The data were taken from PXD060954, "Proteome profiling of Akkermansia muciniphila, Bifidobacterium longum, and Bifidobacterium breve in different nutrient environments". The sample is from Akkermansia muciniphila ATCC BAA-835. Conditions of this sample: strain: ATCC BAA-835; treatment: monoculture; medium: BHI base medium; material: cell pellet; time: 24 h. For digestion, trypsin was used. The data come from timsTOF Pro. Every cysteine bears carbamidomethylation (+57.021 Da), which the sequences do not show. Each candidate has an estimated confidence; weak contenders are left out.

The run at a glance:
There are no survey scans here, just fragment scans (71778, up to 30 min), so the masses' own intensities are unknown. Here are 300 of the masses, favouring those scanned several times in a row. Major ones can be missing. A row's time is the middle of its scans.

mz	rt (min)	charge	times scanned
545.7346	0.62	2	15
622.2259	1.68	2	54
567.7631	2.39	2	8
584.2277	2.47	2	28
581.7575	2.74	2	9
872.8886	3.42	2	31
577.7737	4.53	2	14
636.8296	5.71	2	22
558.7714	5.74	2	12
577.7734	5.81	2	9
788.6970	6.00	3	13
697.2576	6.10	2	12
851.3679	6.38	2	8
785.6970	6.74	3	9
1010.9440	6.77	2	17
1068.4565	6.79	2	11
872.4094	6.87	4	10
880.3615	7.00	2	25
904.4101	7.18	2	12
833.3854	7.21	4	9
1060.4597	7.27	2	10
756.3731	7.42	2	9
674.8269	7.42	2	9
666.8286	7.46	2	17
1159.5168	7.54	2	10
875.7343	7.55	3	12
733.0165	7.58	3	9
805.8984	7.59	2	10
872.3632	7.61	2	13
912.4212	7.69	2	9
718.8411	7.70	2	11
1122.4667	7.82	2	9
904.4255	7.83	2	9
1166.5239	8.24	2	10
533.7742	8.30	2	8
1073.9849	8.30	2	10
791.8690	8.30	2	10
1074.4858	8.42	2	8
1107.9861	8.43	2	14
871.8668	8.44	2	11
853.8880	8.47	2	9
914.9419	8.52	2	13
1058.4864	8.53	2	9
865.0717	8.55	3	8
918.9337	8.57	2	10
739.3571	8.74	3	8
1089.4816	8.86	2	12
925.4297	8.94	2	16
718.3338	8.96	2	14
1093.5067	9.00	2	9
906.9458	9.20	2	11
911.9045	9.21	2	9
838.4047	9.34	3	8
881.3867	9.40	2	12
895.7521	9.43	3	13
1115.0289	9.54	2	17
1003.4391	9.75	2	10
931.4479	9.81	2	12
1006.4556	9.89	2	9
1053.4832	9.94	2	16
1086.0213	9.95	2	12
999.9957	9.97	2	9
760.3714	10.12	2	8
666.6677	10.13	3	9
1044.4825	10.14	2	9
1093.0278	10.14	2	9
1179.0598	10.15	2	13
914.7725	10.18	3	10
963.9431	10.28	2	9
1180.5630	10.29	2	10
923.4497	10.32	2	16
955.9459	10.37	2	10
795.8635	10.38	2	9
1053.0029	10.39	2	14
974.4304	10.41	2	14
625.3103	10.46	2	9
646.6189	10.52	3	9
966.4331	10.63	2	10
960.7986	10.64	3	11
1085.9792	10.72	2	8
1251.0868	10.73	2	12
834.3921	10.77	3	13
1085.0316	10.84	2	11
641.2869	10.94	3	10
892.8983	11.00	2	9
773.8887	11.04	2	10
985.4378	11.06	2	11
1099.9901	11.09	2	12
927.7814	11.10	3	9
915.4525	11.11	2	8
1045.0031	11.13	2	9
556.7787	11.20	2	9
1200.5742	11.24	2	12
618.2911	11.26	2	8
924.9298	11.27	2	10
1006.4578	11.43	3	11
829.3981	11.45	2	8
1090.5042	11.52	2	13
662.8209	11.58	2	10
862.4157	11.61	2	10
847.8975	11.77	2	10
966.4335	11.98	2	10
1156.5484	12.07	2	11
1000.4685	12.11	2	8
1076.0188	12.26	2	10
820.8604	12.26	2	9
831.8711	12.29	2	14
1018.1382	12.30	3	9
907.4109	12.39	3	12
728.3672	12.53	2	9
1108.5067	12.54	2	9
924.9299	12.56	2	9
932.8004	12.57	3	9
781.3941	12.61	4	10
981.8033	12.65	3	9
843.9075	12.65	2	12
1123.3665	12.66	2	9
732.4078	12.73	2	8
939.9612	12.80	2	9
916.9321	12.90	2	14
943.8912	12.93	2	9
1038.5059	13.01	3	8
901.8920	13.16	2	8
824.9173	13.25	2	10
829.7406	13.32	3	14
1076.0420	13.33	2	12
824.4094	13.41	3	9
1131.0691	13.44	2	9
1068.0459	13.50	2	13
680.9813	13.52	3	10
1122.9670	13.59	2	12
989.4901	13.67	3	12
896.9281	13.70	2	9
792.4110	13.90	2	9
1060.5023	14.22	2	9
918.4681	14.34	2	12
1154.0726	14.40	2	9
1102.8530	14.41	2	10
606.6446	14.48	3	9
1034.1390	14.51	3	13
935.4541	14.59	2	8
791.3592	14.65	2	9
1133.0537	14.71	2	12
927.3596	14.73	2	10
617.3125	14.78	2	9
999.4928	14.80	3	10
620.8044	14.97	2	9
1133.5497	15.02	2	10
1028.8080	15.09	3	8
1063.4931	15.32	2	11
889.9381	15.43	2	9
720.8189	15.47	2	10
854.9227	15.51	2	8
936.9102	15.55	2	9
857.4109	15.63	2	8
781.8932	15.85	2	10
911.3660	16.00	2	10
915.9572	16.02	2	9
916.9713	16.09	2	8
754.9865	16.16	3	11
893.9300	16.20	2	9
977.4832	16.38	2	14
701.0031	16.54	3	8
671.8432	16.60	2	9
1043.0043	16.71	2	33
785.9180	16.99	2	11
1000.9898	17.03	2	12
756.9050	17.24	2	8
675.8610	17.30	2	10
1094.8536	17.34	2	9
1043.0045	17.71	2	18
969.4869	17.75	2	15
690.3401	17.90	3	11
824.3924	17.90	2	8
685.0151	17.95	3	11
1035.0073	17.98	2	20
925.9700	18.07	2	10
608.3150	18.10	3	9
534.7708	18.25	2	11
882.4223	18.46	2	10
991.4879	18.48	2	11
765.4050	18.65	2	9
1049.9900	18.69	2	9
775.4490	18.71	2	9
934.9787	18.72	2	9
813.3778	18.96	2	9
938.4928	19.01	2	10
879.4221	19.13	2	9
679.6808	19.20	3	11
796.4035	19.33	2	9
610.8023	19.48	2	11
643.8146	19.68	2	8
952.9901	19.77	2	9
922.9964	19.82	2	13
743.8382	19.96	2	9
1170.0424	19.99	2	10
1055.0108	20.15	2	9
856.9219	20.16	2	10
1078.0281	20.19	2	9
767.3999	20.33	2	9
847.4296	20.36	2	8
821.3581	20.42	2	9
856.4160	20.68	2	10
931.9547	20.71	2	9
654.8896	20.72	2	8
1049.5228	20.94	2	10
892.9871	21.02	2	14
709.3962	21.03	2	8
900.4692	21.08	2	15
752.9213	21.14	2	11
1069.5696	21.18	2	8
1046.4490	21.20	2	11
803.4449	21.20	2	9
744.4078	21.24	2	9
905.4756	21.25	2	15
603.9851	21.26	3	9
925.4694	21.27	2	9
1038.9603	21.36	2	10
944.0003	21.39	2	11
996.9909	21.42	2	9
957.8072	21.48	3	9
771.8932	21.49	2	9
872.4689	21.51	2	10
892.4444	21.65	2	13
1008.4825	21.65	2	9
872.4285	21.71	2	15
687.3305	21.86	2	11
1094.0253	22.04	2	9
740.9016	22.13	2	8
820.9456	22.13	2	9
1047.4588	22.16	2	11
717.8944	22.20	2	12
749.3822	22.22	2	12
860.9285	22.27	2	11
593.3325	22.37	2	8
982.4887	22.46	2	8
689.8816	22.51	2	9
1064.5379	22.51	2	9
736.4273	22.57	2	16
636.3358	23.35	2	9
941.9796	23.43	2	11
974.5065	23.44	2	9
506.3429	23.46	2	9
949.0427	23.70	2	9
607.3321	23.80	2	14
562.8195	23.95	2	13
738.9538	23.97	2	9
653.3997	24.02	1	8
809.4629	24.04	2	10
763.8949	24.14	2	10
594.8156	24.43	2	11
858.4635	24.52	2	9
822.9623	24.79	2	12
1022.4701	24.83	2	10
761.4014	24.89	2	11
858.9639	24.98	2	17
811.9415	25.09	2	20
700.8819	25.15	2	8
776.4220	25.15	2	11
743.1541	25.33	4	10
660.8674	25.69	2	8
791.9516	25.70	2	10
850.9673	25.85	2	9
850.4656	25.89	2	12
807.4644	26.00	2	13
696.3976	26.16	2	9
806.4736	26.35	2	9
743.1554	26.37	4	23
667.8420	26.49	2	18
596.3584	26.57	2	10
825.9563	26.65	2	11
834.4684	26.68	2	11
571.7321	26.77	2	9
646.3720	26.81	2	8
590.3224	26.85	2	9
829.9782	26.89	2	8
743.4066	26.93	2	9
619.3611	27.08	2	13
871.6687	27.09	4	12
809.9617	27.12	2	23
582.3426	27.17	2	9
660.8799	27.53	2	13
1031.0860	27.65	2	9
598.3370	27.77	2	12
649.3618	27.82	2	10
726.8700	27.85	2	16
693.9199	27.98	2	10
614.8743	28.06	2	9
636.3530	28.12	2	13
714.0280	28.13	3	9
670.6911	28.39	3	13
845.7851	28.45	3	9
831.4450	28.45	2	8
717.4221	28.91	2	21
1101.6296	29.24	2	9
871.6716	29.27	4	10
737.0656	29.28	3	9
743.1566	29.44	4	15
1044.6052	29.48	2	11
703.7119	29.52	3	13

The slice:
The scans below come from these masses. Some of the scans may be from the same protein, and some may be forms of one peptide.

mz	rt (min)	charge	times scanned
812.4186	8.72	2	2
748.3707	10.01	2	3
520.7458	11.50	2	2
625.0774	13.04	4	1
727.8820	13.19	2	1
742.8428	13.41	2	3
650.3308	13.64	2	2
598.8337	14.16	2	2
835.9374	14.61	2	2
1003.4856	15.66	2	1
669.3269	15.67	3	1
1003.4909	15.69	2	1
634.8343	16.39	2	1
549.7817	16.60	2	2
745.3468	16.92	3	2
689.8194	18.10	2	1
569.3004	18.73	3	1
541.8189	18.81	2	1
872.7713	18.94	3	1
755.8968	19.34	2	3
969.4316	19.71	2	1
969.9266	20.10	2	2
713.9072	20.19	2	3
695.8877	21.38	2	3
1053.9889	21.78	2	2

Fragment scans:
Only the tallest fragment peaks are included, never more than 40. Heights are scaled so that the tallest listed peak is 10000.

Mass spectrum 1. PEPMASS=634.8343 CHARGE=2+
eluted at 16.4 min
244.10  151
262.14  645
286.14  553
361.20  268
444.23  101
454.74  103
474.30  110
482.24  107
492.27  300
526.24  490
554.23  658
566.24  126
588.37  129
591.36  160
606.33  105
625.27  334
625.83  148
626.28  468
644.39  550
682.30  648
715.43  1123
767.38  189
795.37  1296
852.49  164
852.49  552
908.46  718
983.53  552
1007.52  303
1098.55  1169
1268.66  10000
Peak annotations: y2 +DK = 262.14, y3 +V = 361.20, y4 +L = 474.30, y6 +GL = 644.39, y7 +A = 715.43, y8 +H = 852.49, y9 +M = 983.53, y9++ = 492.27, y10 +D = 1098.55, y11++ +L = 606.33, b3 +GLD = 286.14, b5 +MH = 554.23, b6 +A = 625.27, b7 +G = 682.30, b8 +L = 795.37, b9 +L = 908.46, b9++ = 454.74, b10 +V = 1007.52, a5 = 526.24, a8 = 767.38, precursor-H2O++ = 625.83, precursor = 1268.66
Putative peptide: GLDMHAGLLVDK [99%]

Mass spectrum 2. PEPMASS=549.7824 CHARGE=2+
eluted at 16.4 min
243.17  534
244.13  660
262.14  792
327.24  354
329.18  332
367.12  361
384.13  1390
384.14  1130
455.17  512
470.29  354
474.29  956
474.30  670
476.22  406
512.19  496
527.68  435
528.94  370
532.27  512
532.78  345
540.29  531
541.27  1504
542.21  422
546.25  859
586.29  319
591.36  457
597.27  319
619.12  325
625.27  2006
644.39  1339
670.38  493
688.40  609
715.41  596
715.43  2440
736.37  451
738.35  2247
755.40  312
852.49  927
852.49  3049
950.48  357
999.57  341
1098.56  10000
Compared with scan 1, the neutral mass is about 170.10 Da lighter. Recurring here: scan 1's y2, y4, y6, y7 and y8. Moved by the same mass: that scan's b5 to 384.13 (b3 here), b6 to 455.17 (b4 here), b7 to 512.19 (b5 here), b8 to 625.27 (b6 here), b9 to 738.35 (b7 here).
Peak annotations: y2 +DK = 262.14, y4 +LV = 474.30, y6 +GL = 644.39, y7 +A = 715.43, y8 +H = 852.49, b3 +DMH = 384.13, b4 +A = 455.17, b5 +G = 512.19, b6 +L = 625.27, b7 +L = 738.35, y2-H2O = 244.13, precursor-NH3++ = 541.27, precursor = 1098.56
Putative peptide: DMHAGLLVDK [99%]

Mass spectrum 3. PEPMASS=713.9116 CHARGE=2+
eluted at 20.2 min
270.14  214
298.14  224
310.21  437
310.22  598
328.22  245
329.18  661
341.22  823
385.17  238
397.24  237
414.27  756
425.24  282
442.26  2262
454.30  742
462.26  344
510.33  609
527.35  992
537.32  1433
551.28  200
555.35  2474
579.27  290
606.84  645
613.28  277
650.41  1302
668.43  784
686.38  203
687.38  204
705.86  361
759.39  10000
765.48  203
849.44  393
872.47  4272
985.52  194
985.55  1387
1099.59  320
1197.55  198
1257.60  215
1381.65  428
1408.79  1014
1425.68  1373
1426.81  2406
Peak annotations: y4 = 462.26, y7 +PAE = 759.39, y8 +I = 872.47, y9 +I = 985.55, y10 +N = 1099.59, y11++ +L = 606.84, b3 +ITL = 328.22, b4 +N = 442.26, b5 +I = 555.35, b6 +I = 668.43, b7 +P = 765.48, b3-H2O = 310.22, b4-NH3 = 425.24, b6-H2O = 650.41, a4 = 414.27, a5 = 527.35, precursor = 1426.81, internal TLN = 329.18, internal LNI = 341.22, internal PAES = 385.17, internal LNII = 454.30, internal PAESVE = 613.28
Putative peptide: ITLNIIPAESVEK [50%]; else ITLNLIPAESVEK [50%]
The I/L forms fit the peaks equally well.

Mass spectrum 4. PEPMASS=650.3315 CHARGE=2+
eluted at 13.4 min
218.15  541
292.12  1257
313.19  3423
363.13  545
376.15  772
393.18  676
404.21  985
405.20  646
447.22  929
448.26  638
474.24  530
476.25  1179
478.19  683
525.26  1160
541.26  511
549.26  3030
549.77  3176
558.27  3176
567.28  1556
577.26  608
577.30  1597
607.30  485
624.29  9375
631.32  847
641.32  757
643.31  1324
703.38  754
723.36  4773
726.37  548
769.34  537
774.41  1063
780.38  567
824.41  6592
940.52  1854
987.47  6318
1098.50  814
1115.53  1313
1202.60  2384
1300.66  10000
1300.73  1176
Peak annotations: y4 = 404.21, y5 +Y = 567.28, y6 +G = 624.29, y7 +V = 723.36, y8 +T = 824.41, y9 +Y = 987.47, y10 +Q = 1115.53, y10++ = 558.27, b3 +ALQ = 313.19, b4 +Y = 476.25, b5 +T = 577.30, y5-H2O = 549.26, y10-NH3 = 1098.50, a4 = 448.26, precursor-H2O++ = 641.32
Putative peptide: ALQYTVGYGEAK [99%]

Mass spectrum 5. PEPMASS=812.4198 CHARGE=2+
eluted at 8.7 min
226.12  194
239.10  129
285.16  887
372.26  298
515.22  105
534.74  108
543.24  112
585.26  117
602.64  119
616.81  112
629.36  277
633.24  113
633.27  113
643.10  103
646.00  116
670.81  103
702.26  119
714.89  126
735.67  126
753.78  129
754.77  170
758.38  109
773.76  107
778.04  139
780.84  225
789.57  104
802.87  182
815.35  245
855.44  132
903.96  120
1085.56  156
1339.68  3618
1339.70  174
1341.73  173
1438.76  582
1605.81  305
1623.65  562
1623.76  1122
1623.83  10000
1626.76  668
Peak annotations: y3 +PKK = 372.26, y5 +EQ = 629.36, y13 = 1339.68, y14 +V = 1438.76, b3 +NAV = 285.16, precursor = 1623.83
Putative peptide: NAVPASPSGDVEQPKK [90%]

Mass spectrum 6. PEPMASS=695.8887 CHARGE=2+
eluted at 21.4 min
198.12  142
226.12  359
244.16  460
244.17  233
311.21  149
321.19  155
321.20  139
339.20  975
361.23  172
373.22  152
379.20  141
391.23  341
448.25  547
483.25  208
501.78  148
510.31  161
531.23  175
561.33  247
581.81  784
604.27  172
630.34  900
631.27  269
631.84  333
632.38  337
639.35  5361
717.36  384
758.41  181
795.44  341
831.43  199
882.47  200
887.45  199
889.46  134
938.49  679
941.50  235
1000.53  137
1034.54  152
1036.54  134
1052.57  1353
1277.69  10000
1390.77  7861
Peak annotations: y2 +PK = 244.16, y3 +F = 391.23, y4 +G = 448.25, y5 +L = 561.33, y6 +A = 632.38, y7 +Y = 795.44, y8 +S = 882.47, y10 +LG = 1052.57, y12 +PQ = 1277.69, y12++ = 639.35, b3 +IPQ = 339.20, b10 = 1000.53, y11-H2O++ = 581.81, y12-H2O++ = 630.34, a3 = 311.21, precursor = 1390.77, internal PQ-CO = 198.12, internal PQ = 226.12, internal PQLGS = 483.25
Putative peptide: IPQLGSYALGFPK [99%]

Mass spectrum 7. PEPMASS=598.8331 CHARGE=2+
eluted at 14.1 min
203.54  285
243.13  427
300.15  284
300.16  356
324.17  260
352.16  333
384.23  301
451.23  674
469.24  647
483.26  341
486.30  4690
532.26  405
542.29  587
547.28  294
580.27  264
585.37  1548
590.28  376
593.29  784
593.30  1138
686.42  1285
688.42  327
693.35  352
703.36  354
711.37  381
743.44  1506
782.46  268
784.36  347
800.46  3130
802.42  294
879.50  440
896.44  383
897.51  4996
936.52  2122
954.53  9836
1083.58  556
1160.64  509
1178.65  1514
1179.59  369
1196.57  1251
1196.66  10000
Peak annotations: y4 = 486.30, y5 +V = 585.37, y6 +T = 686.42, y7 +G = 743.44, y8 +G = 800.46, y9 +P = 897.51, y10 +G = 954.53, y11 +E = 1083.58, y11++ = 542.29, b2 +LE = 243.13, b3 +G = 300.16, b8 = 711.37, y8-H2O = 782.46, y9-H2O = 879.50, y10-H2O = 936.52, b8-H2O = 693.35, precursor = 1196.66
Putative peptide: LEGPGGTVPLTR [99%]

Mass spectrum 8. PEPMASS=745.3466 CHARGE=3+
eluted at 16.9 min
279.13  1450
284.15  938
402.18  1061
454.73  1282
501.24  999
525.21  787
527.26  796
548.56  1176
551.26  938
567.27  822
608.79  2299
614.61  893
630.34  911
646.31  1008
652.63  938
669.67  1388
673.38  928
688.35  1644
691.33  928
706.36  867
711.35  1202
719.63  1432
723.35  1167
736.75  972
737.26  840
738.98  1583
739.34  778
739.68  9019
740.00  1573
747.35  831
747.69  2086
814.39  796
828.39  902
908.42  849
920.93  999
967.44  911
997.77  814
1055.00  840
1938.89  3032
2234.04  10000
Peak annotations: y2 +PY = 279.13, y9++ = 501.24, y16++ = 967.44, b10-NH3++ = 608.79, b17-NH3 = 1938.89, precursor-H2O+++ = 739.34, precursor-NH3+++ = 739.68, precursor = 2234.04
Putative peptide: QTAPLCHVYYVSDANHVPY [40%]; else another sequence or form [60%]

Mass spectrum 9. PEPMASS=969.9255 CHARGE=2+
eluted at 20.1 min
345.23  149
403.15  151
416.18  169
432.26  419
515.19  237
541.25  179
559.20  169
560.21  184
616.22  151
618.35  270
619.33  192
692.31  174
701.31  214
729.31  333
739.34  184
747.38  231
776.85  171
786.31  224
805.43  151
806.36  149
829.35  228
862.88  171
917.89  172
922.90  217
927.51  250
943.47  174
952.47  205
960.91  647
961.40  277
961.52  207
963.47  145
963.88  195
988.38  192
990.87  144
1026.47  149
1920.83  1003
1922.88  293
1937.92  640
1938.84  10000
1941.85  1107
Peak annotations: y3 +GLR = 345.23, y4 +S = 432.26, y6 +EW = 747.38, y15++ = 776.85, y17++ +DG = 862.88, b6 = 559.20, b7 +G = 616.22, b8 +I = 729.31, b11 +GSD = 988.38, y14-H2O++ = 739.34, a8 = 701.31, precursor-H2O++ = 960.91, precursor = 1938.84
Putative peptide: VDDGGN(deam)GIGSDGFEWSGLR [95%]

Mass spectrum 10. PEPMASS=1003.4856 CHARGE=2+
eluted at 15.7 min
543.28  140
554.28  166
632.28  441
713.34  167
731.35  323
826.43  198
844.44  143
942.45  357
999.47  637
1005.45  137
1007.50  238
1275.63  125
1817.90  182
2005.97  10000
Peak annotations: y4 = 554.28, y7 +PYQ = 942.45, y8 +G = 999.47, y10 +LY = 1275.63, y15 = 1817.90, b6 = 632.28, b7 +V = 731.35, b8 +L = 844.44, b9 +Y = 1007.50, b7-H2O = 713.34, b8-H2O = 826.43, precursor = 2005.97
Putative peptide: TSQSLDVLYGPYQHQNR [90%]

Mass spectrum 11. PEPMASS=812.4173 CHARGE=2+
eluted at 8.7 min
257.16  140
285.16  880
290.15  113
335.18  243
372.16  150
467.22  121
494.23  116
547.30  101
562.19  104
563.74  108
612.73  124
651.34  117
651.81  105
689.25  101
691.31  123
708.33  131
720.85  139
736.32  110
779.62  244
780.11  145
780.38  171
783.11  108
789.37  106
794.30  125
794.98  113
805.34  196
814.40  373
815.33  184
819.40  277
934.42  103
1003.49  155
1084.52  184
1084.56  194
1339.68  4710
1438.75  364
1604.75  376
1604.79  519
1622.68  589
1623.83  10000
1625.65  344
The same precursor as scan 5 and at about the same time. Recurring here: that scan's b3, y13 and y14.
Peak annotations: y10 = 1084.56, y13 +PAS = 1339.68, y14 +V = 1438.75, b3 +NAV = 285.16, a3 = 257.16, precursor = 1623.83
Putative peptide: NAVPASPSGDVEQPKK [60%]; else another sequence or form [40%]

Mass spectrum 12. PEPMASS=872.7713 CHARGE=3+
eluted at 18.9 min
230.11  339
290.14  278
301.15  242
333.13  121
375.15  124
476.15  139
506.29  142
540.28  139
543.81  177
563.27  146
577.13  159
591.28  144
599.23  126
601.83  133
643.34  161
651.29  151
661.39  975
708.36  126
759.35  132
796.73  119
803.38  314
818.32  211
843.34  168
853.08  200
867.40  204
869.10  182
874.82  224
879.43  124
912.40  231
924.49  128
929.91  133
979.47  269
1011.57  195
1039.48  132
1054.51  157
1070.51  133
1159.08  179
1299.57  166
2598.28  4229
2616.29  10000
Peak annotations: y5 = 661.39, y8 +NHV = 1011.57, y8++ = 506.29, b2 +QT = 230.11, b3 +A = 301.15, b9 = 1070.51, b14++ = 803.38, b13-NH3++ = 759.35, precursor = 2616.29
Putative peptide: QTAPLCHVYYVSDANHVPYLLR [60%]; else another sequence or form [40%]

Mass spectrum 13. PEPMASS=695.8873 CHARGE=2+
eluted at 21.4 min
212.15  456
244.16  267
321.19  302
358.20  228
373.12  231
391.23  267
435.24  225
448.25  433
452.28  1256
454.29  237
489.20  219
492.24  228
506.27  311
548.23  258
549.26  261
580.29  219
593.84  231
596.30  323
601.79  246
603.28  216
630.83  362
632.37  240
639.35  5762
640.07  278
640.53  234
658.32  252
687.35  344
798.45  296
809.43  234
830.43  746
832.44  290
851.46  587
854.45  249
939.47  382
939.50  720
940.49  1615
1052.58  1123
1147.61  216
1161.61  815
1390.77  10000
Same precursor as scan 6 and at about the same time. The peaks in common include that scan's y2, y3, y4, y6, y10 and y12++.
Peak annotations: y2 +PK = 244.16, y3 +F = 391.23, y4 +G = 448.25, y6 +AL = 632.37, y9 +GSY = 939.50, y10 +L = 1052.58, y12++ +PQ = 639.35, b4 = 452.28, b8 = 830.43, b11 +LGF = 1147.61, y12-NH3++ = 630.83, b3-H2O = 321.19, precursor = 1390.77
Putative peptide: IPQLGSYALGFPK [99%]

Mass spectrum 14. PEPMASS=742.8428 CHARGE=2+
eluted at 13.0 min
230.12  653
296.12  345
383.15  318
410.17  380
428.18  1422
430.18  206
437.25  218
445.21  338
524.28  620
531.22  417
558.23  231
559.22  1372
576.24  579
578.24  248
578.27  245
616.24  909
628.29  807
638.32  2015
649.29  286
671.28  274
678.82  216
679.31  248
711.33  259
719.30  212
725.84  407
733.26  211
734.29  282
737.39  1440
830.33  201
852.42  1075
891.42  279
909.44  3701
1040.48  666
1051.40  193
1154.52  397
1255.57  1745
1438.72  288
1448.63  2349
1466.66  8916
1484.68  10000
Peak annotations: y3 +YVR = 437.25, y4 +S = 524.28, y5 +N = 638.32, y6 +V = 737.39, y7 +D = 852.42, y8 +G = 909.44, y9 +M = 1040.48, y10 +N = 1154.52, y11 +T = 1255.57, y11++ = 628.29, y12++ +T = 678.82, b2 +QT = 230.12, b4 +TN = 445.21, b5 +M = 576.24, y8-H2O = 891.42, b4-NH3 = 428.18, b5-H2O = 558.23, b5-NH3 = 559.22, b6-NH3 = 616.24, b8-NH3 = 830.33, precursor = 1484.68
Putative peptide: QTTNMGDVNSYVR [99%]

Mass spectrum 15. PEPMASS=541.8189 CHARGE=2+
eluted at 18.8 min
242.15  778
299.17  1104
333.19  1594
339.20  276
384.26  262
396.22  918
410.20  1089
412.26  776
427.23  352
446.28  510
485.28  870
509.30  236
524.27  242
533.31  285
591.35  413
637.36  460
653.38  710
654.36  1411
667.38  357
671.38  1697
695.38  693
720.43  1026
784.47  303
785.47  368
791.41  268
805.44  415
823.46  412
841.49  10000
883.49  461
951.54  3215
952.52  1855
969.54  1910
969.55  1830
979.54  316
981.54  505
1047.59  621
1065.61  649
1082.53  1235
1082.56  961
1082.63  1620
Peak annotations: y2 +WK = 333.19, y3 +L = 446.28, y5 +QP = 671.38, y6 +I = 784.47, y7 +G = 841.49, y8 +Q = 969.55, y8++ = 485.28, b2 +IQ = 242.15, b3 +G = 299.17, b4 +I = 412.26, b6 +QP = 637.36, y5-NH3 = 654.36, y8-NH3 = 952.52, precursor-NH3++ = 533.31, precursor = 1082.63, internal IQP = 339.20, internal QGIQ = 427.23
Putative peptide: IQGIQPLWK [99%]

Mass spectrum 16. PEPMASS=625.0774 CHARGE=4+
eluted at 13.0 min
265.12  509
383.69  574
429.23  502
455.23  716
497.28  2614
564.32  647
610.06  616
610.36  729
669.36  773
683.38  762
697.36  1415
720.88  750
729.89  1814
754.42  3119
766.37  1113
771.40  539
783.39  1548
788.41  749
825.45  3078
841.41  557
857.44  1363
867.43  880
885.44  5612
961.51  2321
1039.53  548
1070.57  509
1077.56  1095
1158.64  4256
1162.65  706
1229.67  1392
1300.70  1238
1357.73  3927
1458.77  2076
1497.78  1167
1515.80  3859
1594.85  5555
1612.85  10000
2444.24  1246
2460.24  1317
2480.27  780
Peak annotations: y4 = 497.28, y5 +L = 610.36, y7 +GS = 754.42, y8 +A = 825.45, y11 +PVH = 1158.64, y12 +A = 1229.67, y13 +A = 1300.70, y14 +G = 1357.73, y15 +T = 1458.77, y15++ = 729.89, y16 +G = 1515.80, y17 +P = 1612.85, y18++ +T = 857.44, b6 = 697.36, b8 +ST = 885.44, b10 +PG = 1039.53, y15-H2O++ = 720.88, y16-H2O = 1497.78, y17-H2O = 1594.85, b7-H2O = 766.37, b7-H2O++ = 383.69, b8-H2O = 867.43, a6 = 669.36, internal PGTGAA = 455.23
Putative peptide: SDQRPLSTPGTGAAPVHAGSLPQPR [99%]

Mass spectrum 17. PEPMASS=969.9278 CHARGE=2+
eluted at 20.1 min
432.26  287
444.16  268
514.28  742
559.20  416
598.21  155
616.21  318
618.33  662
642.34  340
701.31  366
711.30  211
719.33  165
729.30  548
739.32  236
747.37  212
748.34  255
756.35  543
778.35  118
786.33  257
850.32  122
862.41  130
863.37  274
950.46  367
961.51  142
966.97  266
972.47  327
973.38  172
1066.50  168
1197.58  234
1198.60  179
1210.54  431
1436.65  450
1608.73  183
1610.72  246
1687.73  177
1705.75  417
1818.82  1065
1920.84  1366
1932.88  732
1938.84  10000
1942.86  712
Same precursor as scan 9 and at about the same time. The peaks in common include scan 9's b6, b7, b8, y4 and y6.
Peak annotations: y4 = 432.26, y5 +W = 618.33, y6 +E = 747.37, y9 +DGF = 1066.50, y11 +GS = 1210.54, y14++ +N(deam)GI = 748.34, b5 = 444.16, b6 +N(deam) = 559.20, b7 +G = 616.21, b8 +I = 729.30, b9 +G = 786.33, b7-H2O = 598.21, b8-H2O = 711.30, a8 = 701.31, precursor = 1938.84
Putative peptide: VDDGGN(deam)GIGSDGFEWSGLR [95%]

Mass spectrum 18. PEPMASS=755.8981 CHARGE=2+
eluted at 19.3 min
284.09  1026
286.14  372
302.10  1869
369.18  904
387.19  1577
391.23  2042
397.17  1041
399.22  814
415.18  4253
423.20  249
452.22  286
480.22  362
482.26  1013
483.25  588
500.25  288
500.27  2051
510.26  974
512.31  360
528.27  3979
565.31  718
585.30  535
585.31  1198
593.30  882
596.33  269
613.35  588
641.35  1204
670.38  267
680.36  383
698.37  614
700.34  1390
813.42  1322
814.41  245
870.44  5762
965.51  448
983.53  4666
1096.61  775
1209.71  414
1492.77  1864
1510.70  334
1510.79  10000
Peak annotations: y3 +PFK = 391.23, y5 +GH = 585.31, y6 +D = 700.34, y7 +I = 813.42, y8 +G = 870.44, y9 +L = 983.53, y10 +I = 1096.61, b3 +EGD = 302.10, b4 +L = 415.18, b5 +I = 528.27, b6 +L = 641.35, b7 +G = 698.37, b3-H2O = 284.09, b4-H2O = 397.17, b5-H2O = 510.26, b7-H2O = 680.36, a4 = 387.19, a5 = 500.27, a6 = 613.35, a7 = 670.38, precursor = 1510.79, internal GDLI = 399.22, internal IDGH = 423.20
Putative peptide: EGDLILGIDGHPFK [99%]

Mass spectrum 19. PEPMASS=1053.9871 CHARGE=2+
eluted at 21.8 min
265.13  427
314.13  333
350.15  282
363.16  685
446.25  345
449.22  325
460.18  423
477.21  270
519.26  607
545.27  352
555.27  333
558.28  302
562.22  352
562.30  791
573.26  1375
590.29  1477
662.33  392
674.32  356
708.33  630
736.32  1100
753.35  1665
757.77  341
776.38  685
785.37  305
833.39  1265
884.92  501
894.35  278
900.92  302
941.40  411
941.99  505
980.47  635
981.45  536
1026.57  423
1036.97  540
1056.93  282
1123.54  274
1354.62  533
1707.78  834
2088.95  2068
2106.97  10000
Peak annotations: y6 = 662.33, y7 +N = 776.38, y8 +G = 833.39, y9 +F = 980.47, y12 +TSW = 1354.62, b4 = 477.21, b5 +L = 590.29, b6 +Y = 753.35, y5-NH3 = 558.28, y17-NH3++ = 981.45, b4-NH3 = 460.18, b5-NH3 = 573.26, b6-NH3 = 736.32, a5 = 562.30, precursor = 2106.97
Putative peptide: QYANLYTSWFGNSEEVAK [90%]

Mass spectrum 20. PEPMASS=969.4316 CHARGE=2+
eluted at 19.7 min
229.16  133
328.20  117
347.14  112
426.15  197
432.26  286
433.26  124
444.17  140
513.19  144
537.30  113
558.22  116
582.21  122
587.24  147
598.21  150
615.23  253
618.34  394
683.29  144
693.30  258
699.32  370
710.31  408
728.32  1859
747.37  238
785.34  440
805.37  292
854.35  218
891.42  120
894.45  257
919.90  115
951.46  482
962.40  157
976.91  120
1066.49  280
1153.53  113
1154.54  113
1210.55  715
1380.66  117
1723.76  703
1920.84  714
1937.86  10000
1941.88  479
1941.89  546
Against scan 9, this peptide measures about 0.99 Da lighter. Recurring here: scan 9's y4 and y6. Moved by the same mass: that scan's b6 to 558.22, b7 to 615.23, b8 to 728.32.
Peak annotations: y4 = 432.26, y5 +W = 618.34, y6 +E = 747.37, y7 +F = 894.45, y8 +G = 951.46, y9 +D = 1066.49, y10 +S = 1153.53, y11 +G = 1210.55, y13 +GI = 1380.66, y17 = 1723.76, y18++ +D = 919.90, b5 = 444.17, b6 +N = 558.22, b7 +G = 615.23, b8 +I = 728.32, b9 +G = 785.34, y3-NH3 = 328.20, b7-NH3 = 598.21, b8-H2O = 710.31, b10-H2O = 854.35, a7 = 587.24, precursor = 1937.86
Putative peptide: VDDGGNGIGSDGFEWSGLR [99%]

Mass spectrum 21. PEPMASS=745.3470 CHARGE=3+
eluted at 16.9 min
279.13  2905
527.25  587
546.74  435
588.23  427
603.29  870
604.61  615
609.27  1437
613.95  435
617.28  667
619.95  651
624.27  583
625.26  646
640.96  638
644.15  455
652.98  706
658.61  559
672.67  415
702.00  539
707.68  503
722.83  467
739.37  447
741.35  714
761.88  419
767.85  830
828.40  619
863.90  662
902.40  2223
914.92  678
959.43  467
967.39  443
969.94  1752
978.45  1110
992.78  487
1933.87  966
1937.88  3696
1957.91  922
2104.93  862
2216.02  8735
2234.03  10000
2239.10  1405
Peak annotations: y2 +PY = 279.13, y8 = 902.40, y16 = 1933.87, b10++ = 617.28, b13++ +VSD = 767.85, b17++ = 978.45, b9-NH3++ = 527.25, b17-H2O = 1937.88, b17-NH3++ = 969.94, precursor = 2234.03
Putative peptide: QTAPLCHVYYVSDANHVPY [70%]; else another sequence or form [30%]

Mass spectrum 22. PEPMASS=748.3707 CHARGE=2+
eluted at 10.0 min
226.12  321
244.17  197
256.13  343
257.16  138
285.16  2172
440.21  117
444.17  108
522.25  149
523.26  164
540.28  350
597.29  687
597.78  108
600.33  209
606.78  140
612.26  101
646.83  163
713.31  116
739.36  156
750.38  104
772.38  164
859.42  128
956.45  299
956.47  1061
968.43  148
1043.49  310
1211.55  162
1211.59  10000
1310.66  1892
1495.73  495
Compared with scan 5, this peptide measures about 128.10 Da lighter. Shared peaks include scan 5's b3. Moved by the same mass: that scan's y3 to 244.17 (y2 here), y13 to 1211.59 (y12 here), y14 to 1310.66 (y13 here).
Peak annotations: y2 +PK = 244.17, y5 +VEQ = 600.33, y7 +GD = 772.38, y8 +S = 859.42, y9 +P = 956.47, y10 +S = 1043.49, y10++ = 522.25, y12 +PA = 1211.59, y13 +V = 1310.66, b3 +NAV = 285.16, b6 +PAS = 540.28, y12-H2O++ = 597.29, y12-NH3++ = 597.78, y13-H2O++ = 646.83, a3 = 257.16, precursor-H2O++ = 739.36, precursor = 1495.73, internal QP = 226.12, internal PAS = 256.13, internal PASPS = 440.21
Putative peptide: NAVPASPSGDVEQPK [99%]

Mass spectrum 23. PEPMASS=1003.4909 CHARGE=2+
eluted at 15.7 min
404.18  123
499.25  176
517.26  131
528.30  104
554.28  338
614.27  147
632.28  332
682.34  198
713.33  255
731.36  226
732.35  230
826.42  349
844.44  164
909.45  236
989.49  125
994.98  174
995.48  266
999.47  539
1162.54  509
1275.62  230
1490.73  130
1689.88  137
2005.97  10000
The same precursor as scan 10 and at about the same time. Recurring here: that scan's b6, b7, b8, y4, y8 and y10.
Peak annotations: y4 = 554.28, y5 +Q = 682.34, y8 +GPY = 999.47, y9 +Y = 1162.54, y10 +L = 1275.62, y15++ = 909.45, b4 = 404.18, b5 +L = 517.26, b6 +D = 632.28, b7 +V = 731.36, b8 +L = 844.44, b5-H2O = 499.25, b6-H2O = 614.27, b8-H2O = 826.42, b9-H2O = 989.49, precursor-NH3++ = 994.98, precursor = 2005.97, precursor-NH3++ 13C = 995.48
Putative peptide: TSQSLDVLYGPYQHQNR [99%]

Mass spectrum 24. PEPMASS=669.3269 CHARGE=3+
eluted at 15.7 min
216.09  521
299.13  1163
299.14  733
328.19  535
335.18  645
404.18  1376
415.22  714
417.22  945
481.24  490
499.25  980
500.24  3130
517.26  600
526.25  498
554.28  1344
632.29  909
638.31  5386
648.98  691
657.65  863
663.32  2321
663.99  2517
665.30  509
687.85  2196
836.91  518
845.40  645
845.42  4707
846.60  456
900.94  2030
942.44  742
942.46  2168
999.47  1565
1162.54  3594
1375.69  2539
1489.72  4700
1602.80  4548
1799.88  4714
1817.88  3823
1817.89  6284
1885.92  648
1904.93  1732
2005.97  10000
The same neutral mass as scan 10, in a different charge state and at about the same time. Recurring here: that scan's b6, y4, y7, y8 and y15.
Peak annotations: y3 +QNR = 417.22, y4 +H = 554.28, y6 +YQ = 845.40, y7 +P = 942.46, y8 +G = 999.47, y8++ = 500.24, y9 +Y = 1162.54, y10++ +L = 638.31, y11++ +V = 687.85, y12 +D = 1489.72, y13 +L = 1602.80, y14++ +S = 845.42, y15 +Q = 1817.89, y16 +S = 1904.93, b4 = 404.18, b5 +L = 517.26, b6 +D = 632.29, y5-NH3 = 665.30, y14-NH3++ = 836.91, y15-H2O = 1799.88, y15-NH3++ = 900.94, b3-H2O = 299.14, b5-H2O = 499.25, precursor-H2O+++ = 663.32, precursor = 2005.97, internal LDV = 328.19
Putative peptide: TSQSLDVLYGPYQHQNR [99%]

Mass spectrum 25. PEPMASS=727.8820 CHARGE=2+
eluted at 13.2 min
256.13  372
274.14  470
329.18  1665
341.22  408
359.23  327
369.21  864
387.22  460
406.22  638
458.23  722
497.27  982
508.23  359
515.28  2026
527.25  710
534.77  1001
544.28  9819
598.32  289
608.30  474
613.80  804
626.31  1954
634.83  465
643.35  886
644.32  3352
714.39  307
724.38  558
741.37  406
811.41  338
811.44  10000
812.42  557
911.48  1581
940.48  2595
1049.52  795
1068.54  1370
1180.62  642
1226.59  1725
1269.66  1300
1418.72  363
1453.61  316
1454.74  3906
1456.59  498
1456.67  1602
Peak annotations: y5 = 544.28, y6 +V = 643.35, y7 +A = 714.39, y8 +P = 811.44, y8++ = 406.22, y9 +E = 940.48, y10 +Q = 1068.54, y10++ = 534.77, y12++ +SL = 634.83, b3 +SVS = 274.14, b4 +L = 387.22, b5 +Q = 515.28, b6 +E = 644.32, b7 +P = 741.37, b8 +A = 812.42, b9 +V = 911.48, y5-NH3 = 527.25, b3-H2O = 256.13, b4-H2O = 369.21, b5-H2O = 497.27, b6-H2O = 626.31, a4 = 359.23, internal SLQ = 329.18, internal SLQE = 458.23
Putative peptide: SVSLQEPAVPQSGR [99%]

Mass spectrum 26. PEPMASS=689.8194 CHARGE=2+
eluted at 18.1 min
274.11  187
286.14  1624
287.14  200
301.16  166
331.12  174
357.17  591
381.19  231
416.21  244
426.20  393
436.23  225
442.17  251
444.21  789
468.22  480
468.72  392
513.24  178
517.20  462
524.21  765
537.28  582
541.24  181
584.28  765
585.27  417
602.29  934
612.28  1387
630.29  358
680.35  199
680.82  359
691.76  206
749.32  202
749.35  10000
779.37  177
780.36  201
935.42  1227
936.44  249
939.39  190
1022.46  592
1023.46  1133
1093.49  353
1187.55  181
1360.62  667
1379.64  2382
Peak annotations: y3 +NFR = 436.23, y4 +T = 537.28, y6 +PD = 749.35, y7 +W = 935.42, y7++ = 468.22, y8 +S = 1022.46, y9 +A = 1093.49, b3 +GLD = 286.14, b4 +A = 357.17, b5 +S = 444.21, b6 +W = 630.29, b5-H2O = 426.20, b6-H2O = 612.28, a5 = 416.21, a6 = 602.29, precursor-H2O++ = 680.82
Putative peptide: GLDASWPDTNFR [99%]

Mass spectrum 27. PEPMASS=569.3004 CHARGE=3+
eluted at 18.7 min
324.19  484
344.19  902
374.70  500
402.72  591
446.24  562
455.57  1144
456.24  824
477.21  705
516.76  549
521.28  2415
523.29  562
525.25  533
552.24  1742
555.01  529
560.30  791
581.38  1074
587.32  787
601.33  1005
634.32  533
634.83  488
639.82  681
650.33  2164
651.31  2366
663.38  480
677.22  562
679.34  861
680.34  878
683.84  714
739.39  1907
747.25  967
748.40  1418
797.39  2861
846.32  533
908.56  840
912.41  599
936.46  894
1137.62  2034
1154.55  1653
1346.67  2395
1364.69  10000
Peak annotations: y4 = 521.28, y5 +E = 650.33, y6 +F = 797.39, y7 +D = 912.41, y9 +KN = 1154.55, y11 +PL = 1364.69, y11+++ = 455.57, y12++ +L = 739.39, b3-H2O = 324.19
Putative peptide: EVLPLKNDFEAQFR [99%]

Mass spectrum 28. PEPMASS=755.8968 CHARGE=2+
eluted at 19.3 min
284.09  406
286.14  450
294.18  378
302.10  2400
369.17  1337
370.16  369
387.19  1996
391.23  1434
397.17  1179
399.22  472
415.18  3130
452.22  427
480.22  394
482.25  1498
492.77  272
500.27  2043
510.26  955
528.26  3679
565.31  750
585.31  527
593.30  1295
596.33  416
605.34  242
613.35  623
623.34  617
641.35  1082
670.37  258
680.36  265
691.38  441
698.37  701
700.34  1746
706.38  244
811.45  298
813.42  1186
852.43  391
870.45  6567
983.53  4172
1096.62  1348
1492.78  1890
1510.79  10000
The same precursor as scan 18 and at about the same time. The peaks in common include that scan's b7, y3, y5, y6, y7, y8, y9 and y10.
Peak annotations: y2 +FK = 294.18, y3 +P = 391.23, y5 +GH = 585.31, y6 +D = 700.34, y7 +I = 813.42, y8 +G = 870.45, y9 +L = 983.53, y10 +I = 1096.62, y13++ +GDL = 691.38, b3 +EGD = 302.10, b4 +L = 415.18, b5 +I = 528.26, b6 +L = 641.35, b7 +G = 698.37, b8 +I = 811.45, y8-H2O = 852.43, b3-H2O = 284.09, b4-H2O = 397.17, b5-H2O = 510.26, b6-H2O = 623.34, b7-H2O = 680.36, a4 = 387.19, a6 = 613.35, a7 = 670.37, precursor = 1510.79, internal GDL = 286.14, internal GDLI = 399.22
Putative peptide: EGDLILGIDGHPFK [99%]

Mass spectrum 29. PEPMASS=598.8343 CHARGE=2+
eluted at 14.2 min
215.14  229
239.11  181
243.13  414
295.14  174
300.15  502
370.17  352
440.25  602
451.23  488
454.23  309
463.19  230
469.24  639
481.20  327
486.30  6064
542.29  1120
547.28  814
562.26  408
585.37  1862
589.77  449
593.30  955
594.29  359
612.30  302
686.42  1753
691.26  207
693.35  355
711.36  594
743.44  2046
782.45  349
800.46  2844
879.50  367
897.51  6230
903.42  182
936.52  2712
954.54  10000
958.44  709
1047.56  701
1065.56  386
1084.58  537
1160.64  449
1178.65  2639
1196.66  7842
The same precursor as scan 7 and at about the same time. Shared peaks include that scan's y4, y5, y6, y7, y8, y9, y10 and y11++.
Peak annotations: y4 = 486.30, y5 +V = 585.37, y6 +T = 686.42, y7 +G = 743.44, y8 +G = 800.46, y9 +P = 897.51, y10 +G = 954.54, y11++ +E = 542.29, b2 +LE = 243.13, b3 +G = 300.15, b5 +PG = 454.23, b7 +GT = 612.30, b8 +V = 711.36, y8-H2O = 782.45, y9-H2O = 879.50, y10-H2O = 936.52, y11-H2O = 1065.56, b7-H2O = 594.29, b8-H2O = 693.35, a2 = 215.14, precursor = 1196.66
Putative peptide: LEGPGGTVPLTR [99%]

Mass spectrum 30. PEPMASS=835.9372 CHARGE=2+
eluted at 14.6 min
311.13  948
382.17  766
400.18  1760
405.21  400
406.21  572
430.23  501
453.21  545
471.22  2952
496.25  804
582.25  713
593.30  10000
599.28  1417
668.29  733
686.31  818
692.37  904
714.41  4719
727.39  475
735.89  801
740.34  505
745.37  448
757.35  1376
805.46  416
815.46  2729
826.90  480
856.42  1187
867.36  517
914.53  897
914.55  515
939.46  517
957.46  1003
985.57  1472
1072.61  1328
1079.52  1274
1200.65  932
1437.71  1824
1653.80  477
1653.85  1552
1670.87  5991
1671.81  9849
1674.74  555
Peak annotations: y3 +ETR = 405.21, y6 +PVL = 714.41, y7 +T = 815.46, y8 +V = 914.53, y9 +A = 985.57, y10 +S = 1072.61, y11 +Q = 1200.65, y14++ +QAA = 735.89, b4 = 400.18, b5 +A = 471.22, b6 +Q = 599.28, b7 +S = 686.31, b8 +A = 757.35, b9 +V = 856.42, b10 +T = 957.46, y14-NH3++ = 727.39, b3-H2O = 311.13, b4-H2O = 382.17, b5-H2O = 453.21, b6-NH3 = 582.25, b7-H2O = 668.29, b10-H2O = 939.46, precursor = 1670.87
Putative peptide: EAQAAQSAVTPVLETR [99%]
Another precursor seems to contribute: AYFNDGAQLVPPHDK, 2+, precursor 836.41. Ions: y4 = 496.25, y5 = 593.30, y6 = 692.37, b8 = 867.36, b10 = 1079.52, y13 = 1437.71

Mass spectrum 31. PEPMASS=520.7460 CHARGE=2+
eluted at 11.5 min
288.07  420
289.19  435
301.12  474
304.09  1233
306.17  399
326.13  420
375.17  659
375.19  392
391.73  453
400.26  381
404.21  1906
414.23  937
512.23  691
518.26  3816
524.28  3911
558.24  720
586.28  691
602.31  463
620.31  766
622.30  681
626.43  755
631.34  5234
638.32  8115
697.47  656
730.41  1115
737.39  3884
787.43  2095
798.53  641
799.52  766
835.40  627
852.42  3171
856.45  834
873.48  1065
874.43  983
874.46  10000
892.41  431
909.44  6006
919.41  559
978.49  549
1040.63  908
Against scan 14, this peptide measures about 444.19 Da lighter. Shared peaks include that scan's y4, y5, y6, y7 and y8.
Peak annotations: y4 = 524.28, y5 +N = 638.32, y6 +V = 737.39, y7 +D = 852.42, y8 +G = 909.44, b3 +MGD = 304.09, y5-H2O = 620.31, y8-NH3 = 892.41, precursor-NH3++ = 512.23
Putative peptide: MGDVNSYVR [99%]

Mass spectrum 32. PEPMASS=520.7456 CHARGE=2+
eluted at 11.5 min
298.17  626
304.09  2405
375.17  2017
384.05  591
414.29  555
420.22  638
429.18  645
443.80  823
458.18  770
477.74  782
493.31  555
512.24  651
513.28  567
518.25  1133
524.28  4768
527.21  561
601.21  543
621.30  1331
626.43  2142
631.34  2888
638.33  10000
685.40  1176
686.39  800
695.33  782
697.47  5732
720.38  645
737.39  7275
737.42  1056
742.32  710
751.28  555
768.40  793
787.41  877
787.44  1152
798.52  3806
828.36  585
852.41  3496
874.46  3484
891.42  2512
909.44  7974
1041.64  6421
The same precursor as scan 31 and at about the same time. Recurring here: that scan's b3, y4, y5, y6, y7 and y8.
Peak annotations: y4 = 524.28, y5 +N = 638.33, y6 +V = 737.39, y7 +D = 852.41, y8 +G = 909.44, b3 +MGD = 304.09, y3-NH3 = 420.22, y5-NH3 = 621.30, y8-H2O = 891.42
Putative peptide: MGDVNSYVR [99%]

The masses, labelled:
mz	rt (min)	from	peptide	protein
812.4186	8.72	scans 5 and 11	NAVPASPSGDVEQPKK	PDZ domain-containing protein (B2UPN8)
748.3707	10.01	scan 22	NAVPASPSGDVEQPK	PDZ domain-containing protein (B2UPN8)
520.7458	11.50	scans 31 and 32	MGDVNSYVR	PDZ domain-containing protein (B2UPN8)
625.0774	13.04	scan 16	SDQRPLSTPGTGAAPVHAGSLPQPR	PDZ domain-containing protein (B2UPN8)
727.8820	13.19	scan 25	SVSLQEPAVPQSGR	PDZ domain-containing protein (B2UPN8)
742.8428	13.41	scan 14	QTTNMGDVNSYVR	PDZ domain-containing protein (B2UPN8)
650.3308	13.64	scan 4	ALQYTVGYGEAK	PDZ domain-containing protein (B2UPN8)
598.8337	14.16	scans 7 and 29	LEGPGGTVPLTR	PDZ domain-containing protein (B2UPN8)
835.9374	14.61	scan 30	EAQAAQSAVTPVLETR	PDZ domain-containing protein (B2UPN8)
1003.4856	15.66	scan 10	TSQSLDVLYGPYQHQNR	PDZ domain-containing protein (B2UPN8)
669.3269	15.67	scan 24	TSQSLDVLYGPYQHQNR	PDZ domain-containing protein (B2UPN8)
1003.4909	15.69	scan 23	TSQSLDVLYGPYQHQNR	PDZ domain-containing protein (B2UPN8)
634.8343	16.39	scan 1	GLDMHAGLLVDK	PDZ domain-containing protein (B2UPN8)
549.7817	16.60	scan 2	DMHAGLLVDK	PDZ domain-containing protein (B2UPN8)
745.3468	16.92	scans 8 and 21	QTAPLCHVYYVSDANHVPY (uncertain)	PDZ domain-containing protein (B2UPN8), if the peptide is right
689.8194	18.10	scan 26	GLDASWPDTNFR	PDZ domain-containing protein (B2UPN8)
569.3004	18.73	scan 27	EVLPLKNDFEAQFR	PDZ domain-containing protein (B2UPN8)
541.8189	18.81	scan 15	IQGIQPLWK	PDZ domain-containing protein (B2UPN8)
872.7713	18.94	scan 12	QTAPLCHVYYVSDANHVPYLLR (uncertain)	PDZ domain-containing protein (B2UPN8), if the peptide is right
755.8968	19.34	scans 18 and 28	EGDLILGIDGHPFK	PDZ domain-containing protein (B2UPN8)
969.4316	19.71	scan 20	VDDGGNGIGSDGFEWSGLR	PDZ domain-containing protein (B2UPN8)
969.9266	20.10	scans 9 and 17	VDDGGN(deam)GIGSDGFEWSGLR	PDZ domain-containing protein (B2UPN8)
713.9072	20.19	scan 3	ITLNIIPAESVEK (I or L uncertain)	PDZ domain-containing protein (B2UPN8)
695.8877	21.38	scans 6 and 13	IPQLGSYALGFPK	PDZ domain-containing protein (B2UPN8)
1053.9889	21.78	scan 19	QYANLYTSWFGNSEEVAK	PDZ domain-containing protein (B2UPN8)

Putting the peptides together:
- Scans 1, 2, 3, 4, 5, 6, 7, 9, 10, 13, 14, 15, 16, 17, 18, 19, 20, 22, 23, 24, 25, 26, 27, 28, 29, 30, 31 and 32: 20 peptides of PDZ domain-containing protein (Amuc_2107, B2UPN8). These scans cover residues 72-85, 127-151, 184-197, 224-239, 295-310, 318-330, 344-361, 376-387, 423-453, 455-466, 473-494, 522-564 and 630-642 of its 1458 residues. Scans 8, 11, 12 and 21 may belong here too.